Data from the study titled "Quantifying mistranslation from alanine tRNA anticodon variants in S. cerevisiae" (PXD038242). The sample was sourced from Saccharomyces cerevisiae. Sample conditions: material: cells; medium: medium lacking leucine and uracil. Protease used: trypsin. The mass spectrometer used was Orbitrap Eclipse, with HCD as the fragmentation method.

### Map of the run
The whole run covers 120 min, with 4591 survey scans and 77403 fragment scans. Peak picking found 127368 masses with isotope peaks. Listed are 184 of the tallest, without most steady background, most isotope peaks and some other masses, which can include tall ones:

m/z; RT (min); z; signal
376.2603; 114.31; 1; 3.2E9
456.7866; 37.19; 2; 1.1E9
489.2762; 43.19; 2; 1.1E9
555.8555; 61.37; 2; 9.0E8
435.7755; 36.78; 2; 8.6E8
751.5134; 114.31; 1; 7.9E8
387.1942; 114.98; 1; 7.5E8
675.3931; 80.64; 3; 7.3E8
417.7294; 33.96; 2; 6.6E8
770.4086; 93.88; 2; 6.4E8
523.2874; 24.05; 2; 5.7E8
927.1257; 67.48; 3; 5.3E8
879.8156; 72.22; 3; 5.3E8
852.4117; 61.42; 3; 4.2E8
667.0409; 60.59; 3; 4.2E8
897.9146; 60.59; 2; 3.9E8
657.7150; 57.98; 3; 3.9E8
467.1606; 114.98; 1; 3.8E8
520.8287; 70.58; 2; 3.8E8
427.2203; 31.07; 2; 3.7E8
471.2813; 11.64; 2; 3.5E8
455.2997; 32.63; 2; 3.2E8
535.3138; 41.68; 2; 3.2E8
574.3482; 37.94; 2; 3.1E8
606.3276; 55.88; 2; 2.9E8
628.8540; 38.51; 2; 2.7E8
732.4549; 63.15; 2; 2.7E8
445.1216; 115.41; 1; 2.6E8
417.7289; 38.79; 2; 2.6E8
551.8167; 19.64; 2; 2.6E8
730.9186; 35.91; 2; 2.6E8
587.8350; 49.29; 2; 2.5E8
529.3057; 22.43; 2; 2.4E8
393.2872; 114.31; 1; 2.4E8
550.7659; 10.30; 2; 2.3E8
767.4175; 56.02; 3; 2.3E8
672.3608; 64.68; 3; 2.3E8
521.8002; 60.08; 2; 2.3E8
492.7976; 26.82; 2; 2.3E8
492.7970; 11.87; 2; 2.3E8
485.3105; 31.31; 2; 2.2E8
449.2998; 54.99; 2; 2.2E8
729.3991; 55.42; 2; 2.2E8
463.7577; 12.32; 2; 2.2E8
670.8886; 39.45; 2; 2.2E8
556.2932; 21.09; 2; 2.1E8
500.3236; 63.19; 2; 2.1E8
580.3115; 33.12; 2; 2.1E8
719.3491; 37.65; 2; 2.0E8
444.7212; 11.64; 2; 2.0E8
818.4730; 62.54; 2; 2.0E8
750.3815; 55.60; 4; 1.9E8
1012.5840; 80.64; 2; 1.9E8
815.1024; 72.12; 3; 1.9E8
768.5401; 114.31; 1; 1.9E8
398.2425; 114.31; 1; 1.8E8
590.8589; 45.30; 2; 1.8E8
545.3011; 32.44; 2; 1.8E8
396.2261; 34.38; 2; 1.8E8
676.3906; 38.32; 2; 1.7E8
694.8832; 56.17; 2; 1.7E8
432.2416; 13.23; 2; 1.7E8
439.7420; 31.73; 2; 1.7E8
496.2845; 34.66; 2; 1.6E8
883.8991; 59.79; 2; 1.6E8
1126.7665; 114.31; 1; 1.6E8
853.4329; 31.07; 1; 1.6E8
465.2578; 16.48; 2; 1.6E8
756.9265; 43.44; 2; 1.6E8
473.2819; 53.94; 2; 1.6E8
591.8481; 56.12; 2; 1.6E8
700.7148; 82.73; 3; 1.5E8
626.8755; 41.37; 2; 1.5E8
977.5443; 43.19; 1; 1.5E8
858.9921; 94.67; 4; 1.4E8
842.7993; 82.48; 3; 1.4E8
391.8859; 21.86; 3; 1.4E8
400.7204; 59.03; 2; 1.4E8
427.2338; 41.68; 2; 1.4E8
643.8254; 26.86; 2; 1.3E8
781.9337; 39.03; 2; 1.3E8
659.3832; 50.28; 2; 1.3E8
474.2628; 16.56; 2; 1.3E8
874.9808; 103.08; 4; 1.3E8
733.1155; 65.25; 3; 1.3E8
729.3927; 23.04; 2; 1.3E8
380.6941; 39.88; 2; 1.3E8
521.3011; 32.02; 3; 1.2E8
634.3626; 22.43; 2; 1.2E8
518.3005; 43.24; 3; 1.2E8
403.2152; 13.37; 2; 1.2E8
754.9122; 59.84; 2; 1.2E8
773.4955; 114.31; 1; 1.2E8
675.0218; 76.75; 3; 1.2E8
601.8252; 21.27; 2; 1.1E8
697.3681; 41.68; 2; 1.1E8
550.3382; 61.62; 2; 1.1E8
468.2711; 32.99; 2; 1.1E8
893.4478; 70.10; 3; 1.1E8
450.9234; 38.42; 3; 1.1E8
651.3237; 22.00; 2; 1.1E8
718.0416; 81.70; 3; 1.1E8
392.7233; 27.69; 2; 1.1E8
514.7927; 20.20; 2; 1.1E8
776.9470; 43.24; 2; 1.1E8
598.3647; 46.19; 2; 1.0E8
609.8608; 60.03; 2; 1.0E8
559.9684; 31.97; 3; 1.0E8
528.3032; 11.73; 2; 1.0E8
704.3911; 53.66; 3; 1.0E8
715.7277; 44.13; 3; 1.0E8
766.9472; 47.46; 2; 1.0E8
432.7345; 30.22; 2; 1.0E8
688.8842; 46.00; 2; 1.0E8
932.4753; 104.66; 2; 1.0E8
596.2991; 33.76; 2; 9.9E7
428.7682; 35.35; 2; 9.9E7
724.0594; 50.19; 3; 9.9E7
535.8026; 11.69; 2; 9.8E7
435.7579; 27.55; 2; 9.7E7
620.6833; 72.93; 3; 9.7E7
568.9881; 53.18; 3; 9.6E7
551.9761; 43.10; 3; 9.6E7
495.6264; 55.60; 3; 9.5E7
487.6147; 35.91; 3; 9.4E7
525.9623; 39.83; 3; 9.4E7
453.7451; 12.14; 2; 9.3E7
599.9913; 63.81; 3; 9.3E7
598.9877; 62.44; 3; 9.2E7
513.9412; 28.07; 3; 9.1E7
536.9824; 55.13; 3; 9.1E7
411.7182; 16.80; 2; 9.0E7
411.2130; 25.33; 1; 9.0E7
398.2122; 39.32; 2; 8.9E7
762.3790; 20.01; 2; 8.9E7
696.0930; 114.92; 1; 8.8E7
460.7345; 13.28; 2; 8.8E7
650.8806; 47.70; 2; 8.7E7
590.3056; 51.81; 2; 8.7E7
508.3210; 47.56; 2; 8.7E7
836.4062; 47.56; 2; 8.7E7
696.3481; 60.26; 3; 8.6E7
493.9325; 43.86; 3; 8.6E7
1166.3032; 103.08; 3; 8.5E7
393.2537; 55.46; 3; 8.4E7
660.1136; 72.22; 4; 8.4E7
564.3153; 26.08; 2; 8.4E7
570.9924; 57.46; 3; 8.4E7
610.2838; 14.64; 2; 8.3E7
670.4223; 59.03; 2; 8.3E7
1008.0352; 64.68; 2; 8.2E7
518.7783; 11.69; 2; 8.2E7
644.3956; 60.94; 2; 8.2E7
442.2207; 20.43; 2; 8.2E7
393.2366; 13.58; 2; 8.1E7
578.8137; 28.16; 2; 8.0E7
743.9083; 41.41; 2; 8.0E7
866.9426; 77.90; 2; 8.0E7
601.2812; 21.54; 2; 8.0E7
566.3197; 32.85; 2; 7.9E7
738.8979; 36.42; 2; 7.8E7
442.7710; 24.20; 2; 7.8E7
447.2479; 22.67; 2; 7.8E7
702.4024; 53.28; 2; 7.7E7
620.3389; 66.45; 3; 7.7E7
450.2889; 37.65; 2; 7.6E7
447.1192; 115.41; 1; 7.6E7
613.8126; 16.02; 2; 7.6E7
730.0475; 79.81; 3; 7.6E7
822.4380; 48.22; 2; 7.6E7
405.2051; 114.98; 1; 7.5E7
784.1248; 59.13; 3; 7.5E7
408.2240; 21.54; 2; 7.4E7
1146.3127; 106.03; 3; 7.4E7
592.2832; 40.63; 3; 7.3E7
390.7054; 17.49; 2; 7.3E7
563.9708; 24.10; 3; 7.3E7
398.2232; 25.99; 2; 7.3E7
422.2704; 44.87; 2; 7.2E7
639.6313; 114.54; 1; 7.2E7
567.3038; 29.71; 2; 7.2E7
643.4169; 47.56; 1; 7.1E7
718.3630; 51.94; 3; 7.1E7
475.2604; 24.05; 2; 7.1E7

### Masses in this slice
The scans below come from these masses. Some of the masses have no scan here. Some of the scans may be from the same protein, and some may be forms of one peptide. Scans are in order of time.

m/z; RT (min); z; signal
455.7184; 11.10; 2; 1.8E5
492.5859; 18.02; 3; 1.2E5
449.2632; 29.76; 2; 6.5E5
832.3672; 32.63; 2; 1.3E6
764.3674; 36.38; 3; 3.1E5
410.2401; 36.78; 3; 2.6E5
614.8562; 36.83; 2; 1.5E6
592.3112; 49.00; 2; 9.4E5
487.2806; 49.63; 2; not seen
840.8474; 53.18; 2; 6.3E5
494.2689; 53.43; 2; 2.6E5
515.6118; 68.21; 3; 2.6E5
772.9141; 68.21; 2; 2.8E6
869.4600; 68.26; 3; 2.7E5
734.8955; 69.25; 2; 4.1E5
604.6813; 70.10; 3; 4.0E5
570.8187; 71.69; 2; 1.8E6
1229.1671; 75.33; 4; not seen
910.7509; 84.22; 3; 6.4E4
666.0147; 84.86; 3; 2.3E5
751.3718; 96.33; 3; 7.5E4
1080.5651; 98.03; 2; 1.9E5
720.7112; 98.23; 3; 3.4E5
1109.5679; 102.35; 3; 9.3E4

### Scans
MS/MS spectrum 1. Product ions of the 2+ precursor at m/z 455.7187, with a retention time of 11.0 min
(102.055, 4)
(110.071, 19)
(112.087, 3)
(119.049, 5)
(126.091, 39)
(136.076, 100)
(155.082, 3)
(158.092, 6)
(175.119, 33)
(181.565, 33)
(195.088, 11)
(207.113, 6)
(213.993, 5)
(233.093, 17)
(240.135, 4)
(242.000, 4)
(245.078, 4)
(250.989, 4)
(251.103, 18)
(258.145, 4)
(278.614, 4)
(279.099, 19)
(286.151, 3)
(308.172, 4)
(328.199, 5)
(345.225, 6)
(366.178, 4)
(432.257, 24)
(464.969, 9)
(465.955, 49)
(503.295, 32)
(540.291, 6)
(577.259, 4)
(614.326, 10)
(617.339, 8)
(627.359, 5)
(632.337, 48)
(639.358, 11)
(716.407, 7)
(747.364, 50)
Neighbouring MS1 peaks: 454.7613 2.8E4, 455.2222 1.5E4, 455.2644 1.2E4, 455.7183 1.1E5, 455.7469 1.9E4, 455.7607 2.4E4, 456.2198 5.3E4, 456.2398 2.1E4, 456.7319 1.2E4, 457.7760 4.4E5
Plausible peptides: {"YDEASK[Acetyl]R": "99%"}
What each peak is:
m/z 102.055: Imm-E
m/z 112.087: Imm-R-NH3
m/z 126.091: Imm-K(ac)-NH3
m/z 136.076: Imm-Y
m/z 158.092: y1-NH3
m/z 175.119: y1
m/z 240.135: int(SK[Acetyl]-H2O)
m/z 245.078: int(DE)
m/z 251.103: a2
m/z 258.145: int(SK[Acetyl])
m/z 279.099: b2
m/z 328.199: y2-NH3
m/z 345.225: y2
m/z 432.257: y3
m/z 503.295: y4
m/z 614.326: y5-H2O
m/z 632.337: y5
m/z 747.364: y6

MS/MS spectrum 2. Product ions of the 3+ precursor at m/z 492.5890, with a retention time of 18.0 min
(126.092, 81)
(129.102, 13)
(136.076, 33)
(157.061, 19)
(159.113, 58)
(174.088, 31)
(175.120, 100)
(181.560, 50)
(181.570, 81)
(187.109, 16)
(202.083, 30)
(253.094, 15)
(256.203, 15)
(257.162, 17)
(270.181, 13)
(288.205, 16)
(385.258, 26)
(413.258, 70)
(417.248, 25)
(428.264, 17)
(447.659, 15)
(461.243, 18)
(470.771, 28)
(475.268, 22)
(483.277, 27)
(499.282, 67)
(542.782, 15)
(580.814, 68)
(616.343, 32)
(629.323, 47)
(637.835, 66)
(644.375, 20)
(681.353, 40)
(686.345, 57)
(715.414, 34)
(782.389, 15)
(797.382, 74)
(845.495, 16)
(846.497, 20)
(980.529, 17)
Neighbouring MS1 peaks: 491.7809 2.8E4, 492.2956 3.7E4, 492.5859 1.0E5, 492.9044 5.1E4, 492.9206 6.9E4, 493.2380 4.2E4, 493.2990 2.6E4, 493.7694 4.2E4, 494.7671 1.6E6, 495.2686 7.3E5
Plausible peptides: {"NSNYGDNK[Acetyl]RPLR": "90%"}
What each peak is:
m/z 126.092: Imm-K(ac)-NH3
m/z 136.076: Imm-Y
m/z 174.088: a2
m/z 175.120: y1
m/z 202.083: b2
m/z 288.205: y2
m/z 385.258: y3
m/z 413.258: y6++
m/z 470.771: y7++
m/z 499.282: y8++
m/z 580.814: y9++
m/z 629.323: y10-NH3++
m/z 637.835: y10++
m/z 681.353: y11++
m/z 980.529: y8-NH3

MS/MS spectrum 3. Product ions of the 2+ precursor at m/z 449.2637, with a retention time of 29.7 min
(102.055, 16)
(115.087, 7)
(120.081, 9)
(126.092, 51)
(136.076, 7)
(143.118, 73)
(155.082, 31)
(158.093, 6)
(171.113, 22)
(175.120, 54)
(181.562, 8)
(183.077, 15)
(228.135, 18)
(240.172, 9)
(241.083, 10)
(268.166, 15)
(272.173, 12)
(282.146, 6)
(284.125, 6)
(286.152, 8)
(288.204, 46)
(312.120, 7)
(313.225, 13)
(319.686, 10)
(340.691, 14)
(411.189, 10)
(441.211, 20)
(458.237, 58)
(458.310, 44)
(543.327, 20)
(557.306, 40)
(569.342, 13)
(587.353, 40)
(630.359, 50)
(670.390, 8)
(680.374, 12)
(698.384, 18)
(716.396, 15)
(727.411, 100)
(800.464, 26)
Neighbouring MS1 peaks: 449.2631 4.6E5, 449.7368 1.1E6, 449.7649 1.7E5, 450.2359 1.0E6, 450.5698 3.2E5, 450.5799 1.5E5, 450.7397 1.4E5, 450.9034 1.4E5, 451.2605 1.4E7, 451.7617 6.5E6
Plausible peptides: {"AVGIVPGER": "99%"}
What each peak is:
m/z 102.055: Imm-E
m/z 143.118: a2
m/z 155.082: int(PG)
m/z 158.093: y1-NH3
m/z 171.113: b2
m/z 175.120: y1
m/z 228.135: b3
m/z 284.125: int(PGE)
m/z 286.152: y2-H2O
m/z 441.211: y4-NH3
m/z 458.237: y4
m/z 557.306: y5
m/z 670.390: y6
m/z 727.411: y7

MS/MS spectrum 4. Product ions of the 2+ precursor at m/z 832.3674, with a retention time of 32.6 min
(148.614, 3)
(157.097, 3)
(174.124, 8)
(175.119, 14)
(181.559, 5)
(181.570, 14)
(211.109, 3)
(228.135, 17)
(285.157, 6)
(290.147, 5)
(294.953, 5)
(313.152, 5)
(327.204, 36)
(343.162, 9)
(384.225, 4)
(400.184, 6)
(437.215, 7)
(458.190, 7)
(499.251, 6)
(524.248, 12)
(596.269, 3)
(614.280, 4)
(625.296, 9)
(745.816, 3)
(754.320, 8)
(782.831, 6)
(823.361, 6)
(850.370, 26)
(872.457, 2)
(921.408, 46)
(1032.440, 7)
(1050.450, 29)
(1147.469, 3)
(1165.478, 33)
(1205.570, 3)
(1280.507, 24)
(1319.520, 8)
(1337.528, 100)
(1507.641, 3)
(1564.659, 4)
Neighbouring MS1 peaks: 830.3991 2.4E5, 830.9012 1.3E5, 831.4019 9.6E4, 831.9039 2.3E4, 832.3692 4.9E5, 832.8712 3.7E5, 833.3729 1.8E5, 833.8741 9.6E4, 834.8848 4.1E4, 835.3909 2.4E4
Plausible peptides: no confident match

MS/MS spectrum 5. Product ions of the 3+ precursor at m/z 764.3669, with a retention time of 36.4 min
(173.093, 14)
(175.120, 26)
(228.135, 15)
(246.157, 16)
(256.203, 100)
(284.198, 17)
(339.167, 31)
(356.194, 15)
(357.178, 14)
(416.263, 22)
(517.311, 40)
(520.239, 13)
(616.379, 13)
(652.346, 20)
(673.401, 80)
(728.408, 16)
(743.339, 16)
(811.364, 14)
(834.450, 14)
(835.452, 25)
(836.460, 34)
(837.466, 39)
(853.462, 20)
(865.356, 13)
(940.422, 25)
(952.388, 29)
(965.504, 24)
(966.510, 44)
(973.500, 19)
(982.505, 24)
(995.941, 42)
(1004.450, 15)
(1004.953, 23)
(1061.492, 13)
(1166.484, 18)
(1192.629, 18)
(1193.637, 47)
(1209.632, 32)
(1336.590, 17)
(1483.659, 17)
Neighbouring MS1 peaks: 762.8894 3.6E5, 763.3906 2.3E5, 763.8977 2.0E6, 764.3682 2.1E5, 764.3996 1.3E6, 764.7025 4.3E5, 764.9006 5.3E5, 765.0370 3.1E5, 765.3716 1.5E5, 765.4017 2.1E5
Plausible peptides: {"K[Acetyl]IQSATHFK[Acetyl]DVSTEDDETR": "90%"}
What each peak is:
m/z 175.120: y1
m/z 256.203: a2
m/z 284.198: b2
m/z 520.239: y4
m/z 865.356: y7
m/z 940.422: y16++
m/z 952.388: y8
m/z 995.941: y17-NH3++
m/z 1004.450: y17++
m/z 1004.953: y17++ isotope
m/z 1166.484: y10
m/z 1336.590: y11
m/z 1483.659: y12

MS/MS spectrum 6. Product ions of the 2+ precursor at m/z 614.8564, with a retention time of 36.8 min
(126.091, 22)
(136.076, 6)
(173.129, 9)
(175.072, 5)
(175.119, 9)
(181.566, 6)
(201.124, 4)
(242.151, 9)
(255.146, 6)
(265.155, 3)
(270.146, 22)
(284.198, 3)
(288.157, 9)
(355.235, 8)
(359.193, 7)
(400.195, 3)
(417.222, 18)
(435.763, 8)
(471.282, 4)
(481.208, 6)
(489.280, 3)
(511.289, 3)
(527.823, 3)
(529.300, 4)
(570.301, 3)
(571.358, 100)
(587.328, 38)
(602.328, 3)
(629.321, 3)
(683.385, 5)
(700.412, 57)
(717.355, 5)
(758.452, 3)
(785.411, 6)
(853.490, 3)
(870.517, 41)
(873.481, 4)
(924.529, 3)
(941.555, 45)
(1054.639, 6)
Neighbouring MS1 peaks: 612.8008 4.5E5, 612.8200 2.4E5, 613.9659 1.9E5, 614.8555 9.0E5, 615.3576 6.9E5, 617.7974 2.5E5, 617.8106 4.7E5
Plausible peptides: {"SSLAK[Acetyl]LK[Acetyl]QNR": "90%"}
What each peak is:
m/z 126.091: Imm-K(ac)-NH3
m/z 173.129: int(SL-CO)
m/z 175.072: b2
m/z 175.119: y1
m/z 201.124: int(SL)
m/z 242.151: int(AK[Acetyl])
m/z 265.155: b5++
m/z 270.146: b3-H2O
m/z 284.198: int(K[Acetyl]L)
m/z 288.157: b3
m/z 355.235: int(LAK[Acetyl])
m/z 359.193: b4
m/z 400.195: y3-NH3
m/z 417.222: y3
m/z 435.763: y6++
m/z 471.282: y7++
m/z 511.289: b5-H2O
m/z 527.823: y8++
m/z 529.300: b5
m/z 570.301: y4-NH3
m/z 587.328: y4
m/z 683.385: y5-NH3
m/z 700.412: y5
m/z 853.490: y6-NH3
m/z 870.517: y6
m/z 924.529: y7-NH3
m/z 941.555: y7
m/z 1054.639: y8

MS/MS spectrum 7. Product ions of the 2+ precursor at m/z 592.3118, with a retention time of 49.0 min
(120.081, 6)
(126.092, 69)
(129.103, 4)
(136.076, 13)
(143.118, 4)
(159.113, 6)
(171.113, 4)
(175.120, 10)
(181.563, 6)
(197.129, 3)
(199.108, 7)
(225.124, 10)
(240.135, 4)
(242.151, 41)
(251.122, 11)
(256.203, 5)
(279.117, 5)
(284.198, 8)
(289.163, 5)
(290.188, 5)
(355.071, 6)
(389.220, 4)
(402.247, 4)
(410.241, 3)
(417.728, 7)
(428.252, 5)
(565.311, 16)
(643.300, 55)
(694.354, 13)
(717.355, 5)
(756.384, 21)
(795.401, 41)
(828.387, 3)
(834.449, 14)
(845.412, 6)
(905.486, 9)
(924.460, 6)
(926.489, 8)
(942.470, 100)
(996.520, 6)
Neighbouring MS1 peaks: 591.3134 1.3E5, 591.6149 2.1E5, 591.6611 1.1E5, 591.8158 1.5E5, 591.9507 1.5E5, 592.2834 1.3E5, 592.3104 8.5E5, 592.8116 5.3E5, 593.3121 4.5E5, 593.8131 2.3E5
Plausible peptides: {"AK[Acetyl]FTEYLNR": "98%"}
What each peak is:
m/z 120.081: Imm-F
m/z 126.092: Imm-K(ac)-NH3
m/z 136.076: Imm-Y
m/z 143.118: Imm-K(ac)
m/z 175.120: y1
m/z 225.124: b2-NH3
m/z 242.151: b2
m/z 289.163: y2
m/z 389.220: b3
m/z 402.247: y3
m/z 565.311: y4
m/z 694.354: y5
m/z 795.401: y6
m/z 924.460: y7-H2O
m/z 942.470: y7

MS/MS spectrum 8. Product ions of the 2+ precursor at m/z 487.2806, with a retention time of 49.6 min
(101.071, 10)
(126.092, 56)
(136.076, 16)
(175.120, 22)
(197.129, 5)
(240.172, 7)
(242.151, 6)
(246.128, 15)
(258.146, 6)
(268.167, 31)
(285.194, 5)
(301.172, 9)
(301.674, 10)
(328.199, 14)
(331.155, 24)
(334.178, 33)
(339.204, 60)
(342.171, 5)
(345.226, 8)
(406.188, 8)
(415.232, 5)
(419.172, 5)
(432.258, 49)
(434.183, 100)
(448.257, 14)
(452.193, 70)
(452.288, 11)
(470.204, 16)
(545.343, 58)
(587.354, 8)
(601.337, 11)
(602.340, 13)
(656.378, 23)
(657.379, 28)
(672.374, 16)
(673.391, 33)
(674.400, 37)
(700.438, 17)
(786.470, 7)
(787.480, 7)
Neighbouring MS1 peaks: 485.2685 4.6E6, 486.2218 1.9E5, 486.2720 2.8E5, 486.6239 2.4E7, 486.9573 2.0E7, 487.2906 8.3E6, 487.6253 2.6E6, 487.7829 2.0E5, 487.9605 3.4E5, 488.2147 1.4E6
Plausible peptides: {"C[Carbamidomethyl]LLELK[Acetyl]R": "90%"}
What each peak is:
m/z 126.092: Imm-K(ac)-NH3
m/z 175.120: y1
m/z 246.128: a2
m/z 328.199: y2-NH3
m/z 345.226: y2
m/z 587.354: y4
m/z 700.438: y5

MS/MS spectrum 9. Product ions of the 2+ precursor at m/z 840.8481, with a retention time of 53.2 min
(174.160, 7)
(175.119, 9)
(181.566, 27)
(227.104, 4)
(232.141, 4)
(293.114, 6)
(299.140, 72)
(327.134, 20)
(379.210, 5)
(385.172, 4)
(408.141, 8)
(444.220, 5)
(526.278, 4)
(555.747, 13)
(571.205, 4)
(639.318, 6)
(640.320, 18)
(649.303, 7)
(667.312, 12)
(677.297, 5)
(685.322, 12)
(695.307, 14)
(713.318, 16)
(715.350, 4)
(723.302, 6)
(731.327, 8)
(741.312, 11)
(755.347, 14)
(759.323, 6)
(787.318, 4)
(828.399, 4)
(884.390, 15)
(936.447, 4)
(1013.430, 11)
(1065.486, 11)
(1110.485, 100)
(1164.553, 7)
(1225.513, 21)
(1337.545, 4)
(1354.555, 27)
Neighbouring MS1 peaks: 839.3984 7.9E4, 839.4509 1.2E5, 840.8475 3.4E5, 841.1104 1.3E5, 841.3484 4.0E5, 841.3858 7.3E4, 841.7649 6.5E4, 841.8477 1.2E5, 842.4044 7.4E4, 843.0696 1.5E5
Plausible peptides: {"YYEDPEEDNFGFR": "99%"}
What each peak is:
m/z 175.119: y1
m/z 227.104: int(PE)
m/z 293.114: int(YE)
m/z 299.140: a2
m/z 327.134: b2
m/z 379.210: y3
m/z 408.141: int(YED)
m/z 526.278: y4
m/z 555.747: y9++
m/z 571.205: b4
m/z 640.320: y5
m/z 755.347: y6
m/z 884.390: y7
m/z 1013.430: y8
m/z 1110.485: y9
m/z 1225.513: y10
m/z 1354.555: y11

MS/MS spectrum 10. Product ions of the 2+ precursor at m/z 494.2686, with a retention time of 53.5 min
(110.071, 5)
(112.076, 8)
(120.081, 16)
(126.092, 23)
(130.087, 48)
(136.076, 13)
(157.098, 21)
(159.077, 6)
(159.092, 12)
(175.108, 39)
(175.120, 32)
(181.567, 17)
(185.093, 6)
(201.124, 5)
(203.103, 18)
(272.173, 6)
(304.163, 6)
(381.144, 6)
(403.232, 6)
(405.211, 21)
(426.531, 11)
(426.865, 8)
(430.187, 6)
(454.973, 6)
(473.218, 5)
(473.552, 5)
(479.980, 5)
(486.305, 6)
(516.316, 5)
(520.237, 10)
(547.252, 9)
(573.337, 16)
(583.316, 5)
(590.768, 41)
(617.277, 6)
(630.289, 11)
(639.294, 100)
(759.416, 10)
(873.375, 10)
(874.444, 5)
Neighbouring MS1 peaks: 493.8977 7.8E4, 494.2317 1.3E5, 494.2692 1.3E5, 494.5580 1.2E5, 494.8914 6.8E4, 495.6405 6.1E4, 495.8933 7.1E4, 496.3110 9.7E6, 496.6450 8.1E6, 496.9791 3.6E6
Plausible peptides: {"LDWSTIPR": "99%"}
What each peak is:
m/z 159.092: Imm-W
m/z 175.120: y1
m/z 201.124: a2
m/z 272.173: y2
m/z 486.305: y4
m/z 573.337: y5
m/z 759.416: y6
m/z 874.444: y7

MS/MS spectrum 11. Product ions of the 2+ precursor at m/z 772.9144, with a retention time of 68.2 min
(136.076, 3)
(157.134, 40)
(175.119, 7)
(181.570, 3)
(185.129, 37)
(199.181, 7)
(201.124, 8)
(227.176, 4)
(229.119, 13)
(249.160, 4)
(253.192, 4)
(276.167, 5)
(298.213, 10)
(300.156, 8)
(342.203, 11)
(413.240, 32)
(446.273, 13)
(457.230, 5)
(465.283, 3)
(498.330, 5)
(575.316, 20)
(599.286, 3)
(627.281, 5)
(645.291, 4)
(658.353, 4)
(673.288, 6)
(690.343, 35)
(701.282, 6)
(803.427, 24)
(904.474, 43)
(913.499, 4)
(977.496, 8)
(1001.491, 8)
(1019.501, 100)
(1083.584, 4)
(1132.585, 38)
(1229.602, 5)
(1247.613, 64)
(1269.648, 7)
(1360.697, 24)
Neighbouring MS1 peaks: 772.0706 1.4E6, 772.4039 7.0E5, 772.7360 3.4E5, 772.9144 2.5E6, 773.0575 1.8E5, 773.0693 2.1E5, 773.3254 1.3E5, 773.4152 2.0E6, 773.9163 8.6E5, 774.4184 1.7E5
Plausible peptides: {"ALLDIDTLDEK[Acetyl]TR": "99%"}
What each peak is:
m/z 157.134: a2
m/z 175.119: y1
m/z 185.129: b2
m/z 199.181: int(LL-CO)
m/z 201.124: int(LD-CO)
m/z 227.176: int(LL)
m/z 229.119: int(LD)
m/z 276.167: y2
m/z 298.213: b3
m/z 300.156: int(EK[Acetyl])
m/z 342.203: int(LLD)
m/z 413.240: b4
m/z 446.273: y3
m/z 457.230: int(LDID)
m/z 575.316: y4
m/z 690.343: y5
m/z 803.427: y6
m/z 904.474: y7
m/z 1001.491: y8-H2O
m/z 1019.501: y8
m/z 1132.585: y9
m/z 1229.602: y10-H2O
m/z 1247.613: y10
m/z 1269.648: b11
m/z 1360.697: y11

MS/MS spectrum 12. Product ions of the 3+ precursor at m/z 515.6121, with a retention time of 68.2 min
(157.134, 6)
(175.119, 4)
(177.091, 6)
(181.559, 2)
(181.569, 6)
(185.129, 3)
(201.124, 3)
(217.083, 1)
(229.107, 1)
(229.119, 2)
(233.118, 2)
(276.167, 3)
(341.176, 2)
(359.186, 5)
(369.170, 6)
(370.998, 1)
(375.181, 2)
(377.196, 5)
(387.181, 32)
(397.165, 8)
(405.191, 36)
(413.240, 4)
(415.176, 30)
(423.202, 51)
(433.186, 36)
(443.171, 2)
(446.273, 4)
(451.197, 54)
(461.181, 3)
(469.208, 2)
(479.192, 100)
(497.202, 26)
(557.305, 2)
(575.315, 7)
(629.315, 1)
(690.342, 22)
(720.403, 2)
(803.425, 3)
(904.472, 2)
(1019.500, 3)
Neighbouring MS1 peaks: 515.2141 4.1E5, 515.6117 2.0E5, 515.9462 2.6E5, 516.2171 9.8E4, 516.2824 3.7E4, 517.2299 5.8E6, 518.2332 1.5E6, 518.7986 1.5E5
The same neutral mass as scan 11, in a different charge state and at about the same time. The peaks in common include that scan's y1, y2, y3, y4, y5, y6, y7 and y8.
Plausible peptides: {"ALLDIDTLDEK[Acetyl]TR": "90%"}
What each peak is:
m/z 157.134: a2
m/z 175.119: y1
m/z 185.129: b2
m/z 276.167: y2
m/z 413.240: b4
m/z 446.273: y3
m/z 557.305: y4-H2O
m/z 575.315: y4
m/z 690.342: y5
m/z 803.425: y6
m/z 904.472: y7
m/z 1019.500: y8

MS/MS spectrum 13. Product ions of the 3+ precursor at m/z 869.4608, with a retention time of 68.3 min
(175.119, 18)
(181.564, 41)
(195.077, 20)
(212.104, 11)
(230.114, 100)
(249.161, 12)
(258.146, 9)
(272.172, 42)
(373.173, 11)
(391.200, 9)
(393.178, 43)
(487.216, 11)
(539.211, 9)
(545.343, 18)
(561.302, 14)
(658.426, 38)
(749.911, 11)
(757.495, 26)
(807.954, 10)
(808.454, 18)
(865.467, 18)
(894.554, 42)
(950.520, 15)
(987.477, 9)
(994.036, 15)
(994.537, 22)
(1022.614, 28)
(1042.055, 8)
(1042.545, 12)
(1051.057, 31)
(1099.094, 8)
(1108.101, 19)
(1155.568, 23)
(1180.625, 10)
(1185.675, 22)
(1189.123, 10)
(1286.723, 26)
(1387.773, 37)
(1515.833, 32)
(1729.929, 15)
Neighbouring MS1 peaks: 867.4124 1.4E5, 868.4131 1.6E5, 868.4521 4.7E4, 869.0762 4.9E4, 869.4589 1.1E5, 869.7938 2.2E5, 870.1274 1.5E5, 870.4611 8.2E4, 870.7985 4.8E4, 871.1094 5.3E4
Plausible peptides: {"TQYLNSK[Acetyl]DVQTTYQHVLTK[Acetyl]VR": "90%"}
What each peak is:
m/z 175.119: y1
m/z 212.104: b2-H2O
m/z 230.114: b2
m/z 258.146: int(SK[Acetyl])
m/z 373.173: int(SK[Acetyl]D)
m/z 391.200: int(YLN)
m/z 393.178: b3
m/z 487.216: int(NSK[Acetyl]D)
m/z 545.343: y4
m/z 658.426: y5
m/z 749.911: y12-NH3++
m/z 757.495: y6
m/z 807.954: y13++
m/z 808.454: y13++ isotope
m/z 865.467: y14++
m/z 894.554: y7
m/z 950.520: y15++
m/z 994.036: y16++
m/z 994.537: y16++ isotope
m/z 1022.614: y8
m/z 1042.055: y17-H2O++
m/z 1042.545: y17-NH3++
m/z 1051.057: y17++
m/z 1099.094: y18-NH3++
m/z 1180.625: y19-NH3++
m/z 1185.675: y9
m/z 1189.123: y19++
m/z 1286.723: y10
m/z 1387.773: y11
m/z 1515.833: y12
m/z 1729.929: y14

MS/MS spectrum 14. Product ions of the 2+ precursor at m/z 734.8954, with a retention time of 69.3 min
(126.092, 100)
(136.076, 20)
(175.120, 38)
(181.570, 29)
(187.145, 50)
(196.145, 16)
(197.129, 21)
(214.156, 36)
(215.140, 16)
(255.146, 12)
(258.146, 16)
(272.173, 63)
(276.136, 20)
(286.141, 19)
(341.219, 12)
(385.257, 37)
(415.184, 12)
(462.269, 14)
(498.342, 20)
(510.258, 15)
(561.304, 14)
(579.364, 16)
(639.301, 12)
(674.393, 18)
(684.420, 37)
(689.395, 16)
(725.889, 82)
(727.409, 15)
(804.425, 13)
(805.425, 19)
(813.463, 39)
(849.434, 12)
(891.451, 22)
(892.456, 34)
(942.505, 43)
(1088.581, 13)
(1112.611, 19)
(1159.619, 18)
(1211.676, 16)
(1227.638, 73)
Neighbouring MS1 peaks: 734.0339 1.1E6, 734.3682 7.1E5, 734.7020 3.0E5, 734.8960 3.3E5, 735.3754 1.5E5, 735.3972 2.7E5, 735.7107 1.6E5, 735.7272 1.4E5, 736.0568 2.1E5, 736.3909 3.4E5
Plausible peptides: {"QIDK[Acetyl]EEWLLPR": "99%"}
What each peak is:
m/z 126.092: Imm-K(ac)-NH3
m/z 175.120: y1
m/z 214.156: a2
m/z 255.146: y2-NH3
m/z 258.146: int(DK[Acetyl]-CO)
m/z 272.173: y2
m/z 286.141: int(DK[Acetyl])
m/z 385.257: y3
m/z 415.184: int(DK[Acetyl]E)
m/z 498.342: y4
m/z 510.258: b4-NH3
m/z 639.301: b5-NH3
m/z 684.420: y5
m/z 725.889: prec-H2O++
m/z 813.463: y6
m/z 942.505: y7
m/z 1112.611: y8
m/z 1227.638: y9

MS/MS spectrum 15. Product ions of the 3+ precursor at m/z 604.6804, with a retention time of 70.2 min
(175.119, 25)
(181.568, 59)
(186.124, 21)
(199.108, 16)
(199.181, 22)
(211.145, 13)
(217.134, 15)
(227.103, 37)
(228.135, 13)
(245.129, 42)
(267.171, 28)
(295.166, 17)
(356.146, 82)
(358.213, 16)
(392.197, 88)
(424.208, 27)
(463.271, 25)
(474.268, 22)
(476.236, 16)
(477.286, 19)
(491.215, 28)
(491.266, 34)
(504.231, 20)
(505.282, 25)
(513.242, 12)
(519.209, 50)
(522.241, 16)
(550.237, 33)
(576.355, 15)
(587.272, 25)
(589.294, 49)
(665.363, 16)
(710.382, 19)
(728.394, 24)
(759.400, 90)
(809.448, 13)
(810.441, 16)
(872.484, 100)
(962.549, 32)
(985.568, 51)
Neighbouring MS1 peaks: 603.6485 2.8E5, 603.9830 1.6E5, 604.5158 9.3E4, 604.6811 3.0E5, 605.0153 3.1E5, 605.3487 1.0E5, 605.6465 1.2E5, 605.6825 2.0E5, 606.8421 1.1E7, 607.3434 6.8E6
Plausible peptides: {"QTVATLNVLIK[Acetyl]DK[Acetyl]ER": "90%"}
What each peak is:
m/z 175.119: y1
m/z 474.268: y3
m/z 589.294: y4
m/z 710.382: b7-H2O
m/z 728.394: b7
m/z 759.400: y5
m/z 809.448: b8-H2O
m/z 810.441: b8-NH3
m/z 872.484: y6
m/z 985.568: y7

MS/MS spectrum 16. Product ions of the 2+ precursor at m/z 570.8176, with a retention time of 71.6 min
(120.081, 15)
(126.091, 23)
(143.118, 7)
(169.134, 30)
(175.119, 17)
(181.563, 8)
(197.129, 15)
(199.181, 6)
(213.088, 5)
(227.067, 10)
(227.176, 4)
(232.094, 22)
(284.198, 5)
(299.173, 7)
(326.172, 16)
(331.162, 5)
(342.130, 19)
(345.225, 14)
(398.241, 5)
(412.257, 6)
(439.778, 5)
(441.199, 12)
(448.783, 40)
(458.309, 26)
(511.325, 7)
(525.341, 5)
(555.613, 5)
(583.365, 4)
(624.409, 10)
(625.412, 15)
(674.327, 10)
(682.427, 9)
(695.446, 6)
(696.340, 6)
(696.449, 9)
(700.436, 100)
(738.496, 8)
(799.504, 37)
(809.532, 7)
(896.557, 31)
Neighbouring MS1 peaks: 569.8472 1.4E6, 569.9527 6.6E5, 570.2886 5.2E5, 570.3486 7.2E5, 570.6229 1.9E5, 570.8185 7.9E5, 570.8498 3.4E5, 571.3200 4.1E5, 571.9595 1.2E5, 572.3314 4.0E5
Plausible peptides: {"[Acetyl]-SDPVELLK[Acetyl]R": "99%"}
What each peak is:
m/z 126.091: Imm-K(ac)-NH3
m/z 143.118: Imm-K(ac)
m/z 169.134: int(PV-CO)
m/z 175.119: y1
m/z 197.129: int(PV)
m/z 199.181: int(LL-CO)
m/z 213.088: int(DP)
m/z 227.067: b2-H2O
m/z 227.176: int(LL)
m/z 284.198: int(LK[Acetyl])
m/z 326.172: int(PVE)
m/z 342.130: b3
m/z 345.225: y2
m/z 439.778: y7-H2O++
m/z 441.199: b4
m/z 448.783: y7++
m/z 458.309: y3
m/z 682.427: y5-H2O
m/z 700.436: y5
m/z 799.504: y6
m/z 896.557: y7

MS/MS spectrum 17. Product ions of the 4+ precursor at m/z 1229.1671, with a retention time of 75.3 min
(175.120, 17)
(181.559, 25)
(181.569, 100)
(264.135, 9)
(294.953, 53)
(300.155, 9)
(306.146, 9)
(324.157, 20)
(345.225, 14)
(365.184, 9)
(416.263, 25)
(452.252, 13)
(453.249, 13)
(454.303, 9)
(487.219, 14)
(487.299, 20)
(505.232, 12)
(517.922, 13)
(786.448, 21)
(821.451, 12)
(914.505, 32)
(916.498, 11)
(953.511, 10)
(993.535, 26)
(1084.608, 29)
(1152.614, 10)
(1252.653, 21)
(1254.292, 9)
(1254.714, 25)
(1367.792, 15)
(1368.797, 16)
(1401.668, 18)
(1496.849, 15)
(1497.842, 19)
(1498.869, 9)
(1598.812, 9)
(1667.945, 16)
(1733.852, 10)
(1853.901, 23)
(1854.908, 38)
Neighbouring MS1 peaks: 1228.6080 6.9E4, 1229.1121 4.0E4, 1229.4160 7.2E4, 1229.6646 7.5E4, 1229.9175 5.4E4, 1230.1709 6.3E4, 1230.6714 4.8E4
Plausible peptides: not identified

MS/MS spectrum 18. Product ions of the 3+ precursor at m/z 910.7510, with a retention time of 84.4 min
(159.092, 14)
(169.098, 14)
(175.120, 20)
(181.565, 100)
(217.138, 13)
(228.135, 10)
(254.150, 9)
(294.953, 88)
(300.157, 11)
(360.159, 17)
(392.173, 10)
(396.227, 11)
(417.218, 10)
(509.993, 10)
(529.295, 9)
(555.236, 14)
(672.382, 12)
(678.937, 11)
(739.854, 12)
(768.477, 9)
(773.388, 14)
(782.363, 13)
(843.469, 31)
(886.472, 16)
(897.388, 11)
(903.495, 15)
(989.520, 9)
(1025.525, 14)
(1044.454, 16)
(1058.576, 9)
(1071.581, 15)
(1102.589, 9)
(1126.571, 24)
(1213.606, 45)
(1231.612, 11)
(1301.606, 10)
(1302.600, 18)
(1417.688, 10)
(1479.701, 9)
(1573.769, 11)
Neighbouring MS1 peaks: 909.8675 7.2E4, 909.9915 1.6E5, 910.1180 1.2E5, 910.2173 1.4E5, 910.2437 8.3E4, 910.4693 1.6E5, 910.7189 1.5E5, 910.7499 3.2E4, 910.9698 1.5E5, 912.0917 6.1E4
Plausible peptides: {"IQFSC[Carbamidomethyl]FDGGSDVWC[Carbamidomethyl]DIGGK[Acetyl]DLGVR": "60%"}
What each peak is:
m/z 159.092: Imm-W
m/z 175.120: y1
m/z 228.135: int(IGG)
m/z 843.469: y8
m/z 1071.581: y10
m/z 1213.606: y11-H2O
m/z 1231.612: y11
m/z 1417.688: y12

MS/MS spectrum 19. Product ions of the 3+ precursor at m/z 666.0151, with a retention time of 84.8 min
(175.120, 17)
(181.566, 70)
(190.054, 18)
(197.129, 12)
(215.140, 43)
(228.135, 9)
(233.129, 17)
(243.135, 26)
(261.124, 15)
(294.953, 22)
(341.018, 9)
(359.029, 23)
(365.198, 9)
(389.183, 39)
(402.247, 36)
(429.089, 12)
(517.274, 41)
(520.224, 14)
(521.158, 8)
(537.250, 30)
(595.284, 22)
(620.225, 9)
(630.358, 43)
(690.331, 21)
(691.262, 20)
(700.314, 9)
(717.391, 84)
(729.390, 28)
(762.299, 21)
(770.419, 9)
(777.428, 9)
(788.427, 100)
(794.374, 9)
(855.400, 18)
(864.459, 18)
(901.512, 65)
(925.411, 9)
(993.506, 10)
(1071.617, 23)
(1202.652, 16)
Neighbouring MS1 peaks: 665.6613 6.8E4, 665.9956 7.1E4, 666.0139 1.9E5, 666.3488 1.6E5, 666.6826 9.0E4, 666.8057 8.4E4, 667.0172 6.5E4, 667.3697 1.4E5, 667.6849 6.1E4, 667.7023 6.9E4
Plausible peptides: {"ELYPYQMK[Acetyl]LASLDNLR": "99%"}
What each peak is:
m/z 175.120: y1
m/z 215.140: a2
m/z 228.135: int(NL)
m/z 233.129: int(YP-CO)
m/z 243.135: b2
m/z 261.124: int(YP)
m/z 389.183: int(PYQ)
m/z 402.247: y3
m/z 517.274: y4
m/z 520.224: int(PYQM)
m/z 630.358: y5
m/z 690.331: int(PYQMK[Acetyl])
m/z 717.391: y6
m/z 770.419: y7-H2O
m/z 788.427: y7
m/z 794.374: b6
m/z 901.512: y8
m/z 925.411: b7
m/z 1071.617: y9
m/z 1202.652: y10

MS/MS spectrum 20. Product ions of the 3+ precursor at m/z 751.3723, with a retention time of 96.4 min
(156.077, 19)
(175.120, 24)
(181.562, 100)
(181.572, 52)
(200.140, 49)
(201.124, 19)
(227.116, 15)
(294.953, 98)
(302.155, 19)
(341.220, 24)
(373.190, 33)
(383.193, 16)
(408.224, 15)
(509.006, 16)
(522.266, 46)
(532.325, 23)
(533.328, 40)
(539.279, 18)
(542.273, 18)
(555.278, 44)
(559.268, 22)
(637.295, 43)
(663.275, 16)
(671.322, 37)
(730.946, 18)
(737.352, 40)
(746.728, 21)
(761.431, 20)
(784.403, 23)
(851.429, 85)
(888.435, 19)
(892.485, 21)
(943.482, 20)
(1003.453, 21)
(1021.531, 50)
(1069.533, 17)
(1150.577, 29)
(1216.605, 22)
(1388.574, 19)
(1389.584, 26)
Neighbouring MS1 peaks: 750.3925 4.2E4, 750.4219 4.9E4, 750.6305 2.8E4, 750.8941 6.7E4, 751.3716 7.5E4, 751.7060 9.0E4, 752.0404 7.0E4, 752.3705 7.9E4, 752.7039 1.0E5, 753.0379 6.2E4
Plausible peptides: {"MK[Acetyl]AWSLEDVEK[Acetyl]TLDFAER": "85%"}
What each peak is:
m/z 175.120: y1
m/z 302.155: b2
m/z 373.190: b3
m/z 522.266: y4
m/z 559.268: b4
m/z 637.295: y5
m/z 851.429: y7
m/z 888.435: b7
m/z 1003.453: b8
m/z 1021.531: y8
m/z 1150.577: y9

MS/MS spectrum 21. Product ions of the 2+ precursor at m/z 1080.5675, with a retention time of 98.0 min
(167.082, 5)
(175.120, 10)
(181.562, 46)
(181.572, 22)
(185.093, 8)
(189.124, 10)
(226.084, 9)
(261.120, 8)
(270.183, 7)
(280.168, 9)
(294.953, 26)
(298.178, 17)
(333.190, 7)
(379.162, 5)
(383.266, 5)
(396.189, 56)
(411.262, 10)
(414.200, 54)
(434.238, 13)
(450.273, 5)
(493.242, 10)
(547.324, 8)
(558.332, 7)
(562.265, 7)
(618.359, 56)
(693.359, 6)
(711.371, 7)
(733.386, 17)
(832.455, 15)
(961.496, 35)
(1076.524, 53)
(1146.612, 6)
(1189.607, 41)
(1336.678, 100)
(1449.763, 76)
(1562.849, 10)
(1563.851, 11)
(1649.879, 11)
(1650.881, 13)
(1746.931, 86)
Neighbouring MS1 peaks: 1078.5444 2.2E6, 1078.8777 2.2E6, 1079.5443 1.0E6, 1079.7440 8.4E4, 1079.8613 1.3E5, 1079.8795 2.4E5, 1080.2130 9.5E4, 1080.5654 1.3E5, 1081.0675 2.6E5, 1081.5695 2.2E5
Plausible peptides: {"ENK[Acetyl]PSIIFIDEVDALTGTR": "98%"}
What each peak is:
m/z 167.082: int(PS-H2O)
m/z 175.120: y1
m/z 185.093: int(PS)
m/z 226.084: b2-H2O
m/z 280.168: int(PSI-H2O)
m/z 298.178: int(PSI)
m/z 333.190: y3
m/z 396.189: b3-H2O
m/z 411.262: int(PSII)
m/z 414.200: b3
m/z 434.238: y4
m/z 493.242: b4-H2O
m/z 547.324: y5
m/z 558.332: int(PSIIF)
m/z 618.359: y6
m/z 693.359: b6-H2O
m/z 711.371: b6
m/z 733.386: y7
m/z 832.455: y8
m/z 961.496: y9
m/z 1076.524: y10
m/z 1189.607: y11
m/z 1336.678: y12
m/z 1449.763: y13
m/z 1562.849: y14
m/z 1563.851: y14 isotope
m/z 1649.879: y15
m/z 1650.881: y15 isotope
m/z 1746.931: y16

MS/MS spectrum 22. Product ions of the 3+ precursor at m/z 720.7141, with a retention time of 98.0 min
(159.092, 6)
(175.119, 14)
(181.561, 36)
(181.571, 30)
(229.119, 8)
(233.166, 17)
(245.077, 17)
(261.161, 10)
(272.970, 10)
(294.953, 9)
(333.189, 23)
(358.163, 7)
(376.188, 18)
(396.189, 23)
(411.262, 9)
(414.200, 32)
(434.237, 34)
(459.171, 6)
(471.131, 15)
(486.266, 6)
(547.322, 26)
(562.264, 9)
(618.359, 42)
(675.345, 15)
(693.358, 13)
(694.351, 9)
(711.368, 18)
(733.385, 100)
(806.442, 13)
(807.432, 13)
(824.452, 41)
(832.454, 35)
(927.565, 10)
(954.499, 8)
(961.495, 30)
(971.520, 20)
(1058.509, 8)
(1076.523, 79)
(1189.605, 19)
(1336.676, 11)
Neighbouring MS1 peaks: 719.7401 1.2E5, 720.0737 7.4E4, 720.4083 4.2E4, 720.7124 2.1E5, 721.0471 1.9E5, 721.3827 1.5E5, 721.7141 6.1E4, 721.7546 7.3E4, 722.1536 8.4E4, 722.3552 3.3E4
The same neutral mass as scan 21, at another charge and at about the same time. The peaks in common include scan 21's y5, y6, y7, y8, y9, y10, y11 and y12.
Plausible peptides: {"ENK[Acetyl]PSIIFIDEVDALTGTR": "90%", "[Acetyl]-ENKPSIIFIDEVDALTGTR": "5%"}
Positional isomers that this scan does not fully resolve.
What each peak is, taking the likeliest candidate:
m/z 175.119: y1
m/z 229.119: int(ID)
m/z 233.166: int(IF-CO)
m/z 245.077: int(DE)
m/z 261.161: int(IF)
m/z 333.189: y3
m/z 358.163: int(IDE)
m/z 376.188: int(FID)
m/z 396.189: b3-H2O
m/z 411.262: int(PSII)
m/z 414.200: b3
m/z 434.237: y4
m/z 459.171: int(DEVD)
m/z 486.266: b8++
m/z 547.322: y5
m/z 618.359: y6
m/z 693.358: b6-H2O
m/z 711.368: b6
m/z 733.385: y7
m/z 806.442: b7-H2O
m/z 807.432: b7-NH3
m/z 824.452: b7
m/z 832.454: y8
m/z 954.499: b8-NH3
m/z 961.495: y9
m/z 971.520: b8
m/z 1058.509: y10-H2O
m/z 1076.523: y10
m/z 1189.605: y11
m/z 1336.676: y12

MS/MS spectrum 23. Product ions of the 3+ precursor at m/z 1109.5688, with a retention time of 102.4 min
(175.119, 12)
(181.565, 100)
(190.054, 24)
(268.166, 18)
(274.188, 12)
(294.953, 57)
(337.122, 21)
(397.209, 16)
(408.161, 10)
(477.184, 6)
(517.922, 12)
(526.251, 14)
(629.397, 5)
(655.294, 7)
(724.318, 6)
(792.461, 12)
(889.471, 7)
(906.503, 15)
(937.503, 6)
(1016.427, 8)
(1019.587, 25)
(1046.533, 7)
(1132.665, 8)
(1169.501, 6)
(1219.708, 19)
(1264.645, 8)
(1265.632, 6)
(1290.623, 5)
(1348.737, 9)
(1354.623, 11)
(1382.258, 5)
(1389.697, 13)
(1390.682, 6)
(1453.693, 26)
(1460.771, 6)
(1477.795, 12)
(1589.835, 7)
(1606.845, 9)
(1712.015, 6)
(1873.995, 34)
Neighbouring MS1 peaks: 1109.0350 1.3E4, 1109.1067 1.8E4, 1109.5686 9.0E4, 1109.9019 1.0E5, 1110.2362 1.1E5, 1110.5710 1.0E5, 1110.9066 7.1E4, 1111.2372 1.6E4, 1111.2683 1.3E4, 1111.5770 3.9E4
Plausible peptides: {"[Acetyl]-M[Oxidation]FASAGQQHPQIVPK[Acetyl]EEESILNYLLEVR": "99%"}
What each peak is:
m/z 175.119: y1
m/z 190.054: b1
m/z 268.166: int(PK[Acetyl])
m/z 274.188: y2
m/z 337.122: b2
m/z 397.209: int(PK[Acetyl]E)
m/z 408.161: b3
m/z 477.184: b4-H2O
m/z 526.251: int(PK[Acetyl]EE)
m/z 629.397: y5
m/z 655.294: int(PK[Acetyl]EEE)
m/z 792.461: y6
m/z 889.471: y7-NH3
m/z 906.503: y7
m/z 937.503: y15++
m/z 1016.427: b9
m/z 1019.587: y8
m/z 1132.665: y9
m/z 1219.708: y10
m/z 1290.623: b12-CH4SO
m/z 1348.737: y11
m/z 1354.623: b12
m/z 1389.697: b13-CH4SO
m/z 1453.693: b13
m/z 1460.771: y12-NH3
m/z 1477.795: y12
m/z 1606.845: y13
m/z 1873.995: y15

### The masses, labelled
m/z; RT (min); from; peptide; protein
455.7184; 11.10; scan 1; YDEASK[Acetyl]R; ISN1
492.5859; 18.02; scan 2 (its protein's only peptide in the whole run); NSNYGDNK[Acetyl]RPLR; VAC7 (rests on one peptide)
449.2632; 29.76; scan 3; AVGIVPGER; ISN1
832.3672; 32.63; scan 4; unassigned; -
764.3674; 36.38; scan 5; K[Acetyl]IQSATHFK[Acetyl]DVSTEDDETR; VPS4
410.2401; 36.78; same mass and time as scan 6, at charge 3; SSLAK[Acetyl]LK[Acetyl]QNR; CUB1
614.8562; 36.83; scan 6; SSLAK[Acetyl]LK[Acetyl]QNR; CUB1
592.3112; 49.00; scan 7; AK[Acetyl]FTEYLNR; VPS4
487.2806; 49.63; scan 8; C[Carbamidomethyl]LLELK[Acetyl]R; CUB1
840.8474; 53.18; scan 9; YYEDPEEDNFGFR; ISN1
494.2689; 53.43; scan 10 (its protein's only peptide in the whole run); LDWSTIPR; FEN2 (rests on one peptide)
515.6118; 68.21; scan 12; ALLDIDTLDEK[Acetyl]TR; HCR1
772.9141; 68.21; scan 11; ALLDIDTLDEK[Acetyl]TR; HCR1
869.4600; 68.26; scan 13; TQYLNSK[Acetyl]DVQTTYQHVLTK[Acetyl]VR; CUB1
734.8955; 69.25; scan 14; QIDK[Acetyl]EEWLLPR; ISN1
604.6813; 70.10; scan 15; QTVATLNVLIK[Acetyl]DK[Acetyl]ER; HCR1
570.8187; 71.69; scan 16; [Acetyl]-SDPVELLK[Acetyl]R; SEC17
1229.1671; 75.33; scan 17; unassigned; -
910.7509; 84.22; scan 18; IQFSC[Carbamidomethyl]FDGGSDVWC[Carbamidomethyl]DIGGK[Acetyl]DLGVR (uncertain); ISN1, if the peptide is right
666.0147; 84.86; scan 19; ELYPYQMK[Acetyl]LASLDNLR; CUB1
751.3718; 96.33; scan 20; MK[Acetyl]AWSLEDVEK[Acetyl]TLDFAER; ISN1
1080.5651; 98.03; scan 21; ENK[Acetyl]PSIIFIDEVDALTGTR; VPS4
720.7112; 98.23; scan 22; ENK[Acetyl]PSIIFIDEVDALTGTR (site uncertain); VPS4
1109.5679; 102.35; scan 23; [Acetyl]-M[Oxidation]FASAGQQHPQIVPK[Acetyl]EEESILNYLLEVR; CUB1

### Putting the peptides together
- Scans 1, 3, 9, 14 and 20: 5 peptides of IMP-specific 5'-nucleotidase 1 (ISN1, Q99312). These scans cover residues 256-297 and 320-335 of its 450 residues. Scan 18 may belong here too.
- Scans 5, 7, 21 and 22: 3 peptides of Vacuolar protein sorting-associated protein 4 (VPS4, P52917). These scans cover residues 58-66, 223-241 and 353-371 of its 437 residues.
- Scans 6, 8, 13, 19 and 23: 5 peptides of Cu(2+) suppressing and bleomycin sensitive protein 1 (CUB1, Q08977). These scans cover residues 1-59, 445-451 and 460-475 of its 551 residues.
- Scans 11, 12 and 15: 2 peptides of Eukaryotic translation initiation factor 3 subunit J (HCR1, Q05775). These scans cover residues 69-81 and 195-209 of its 265 residues.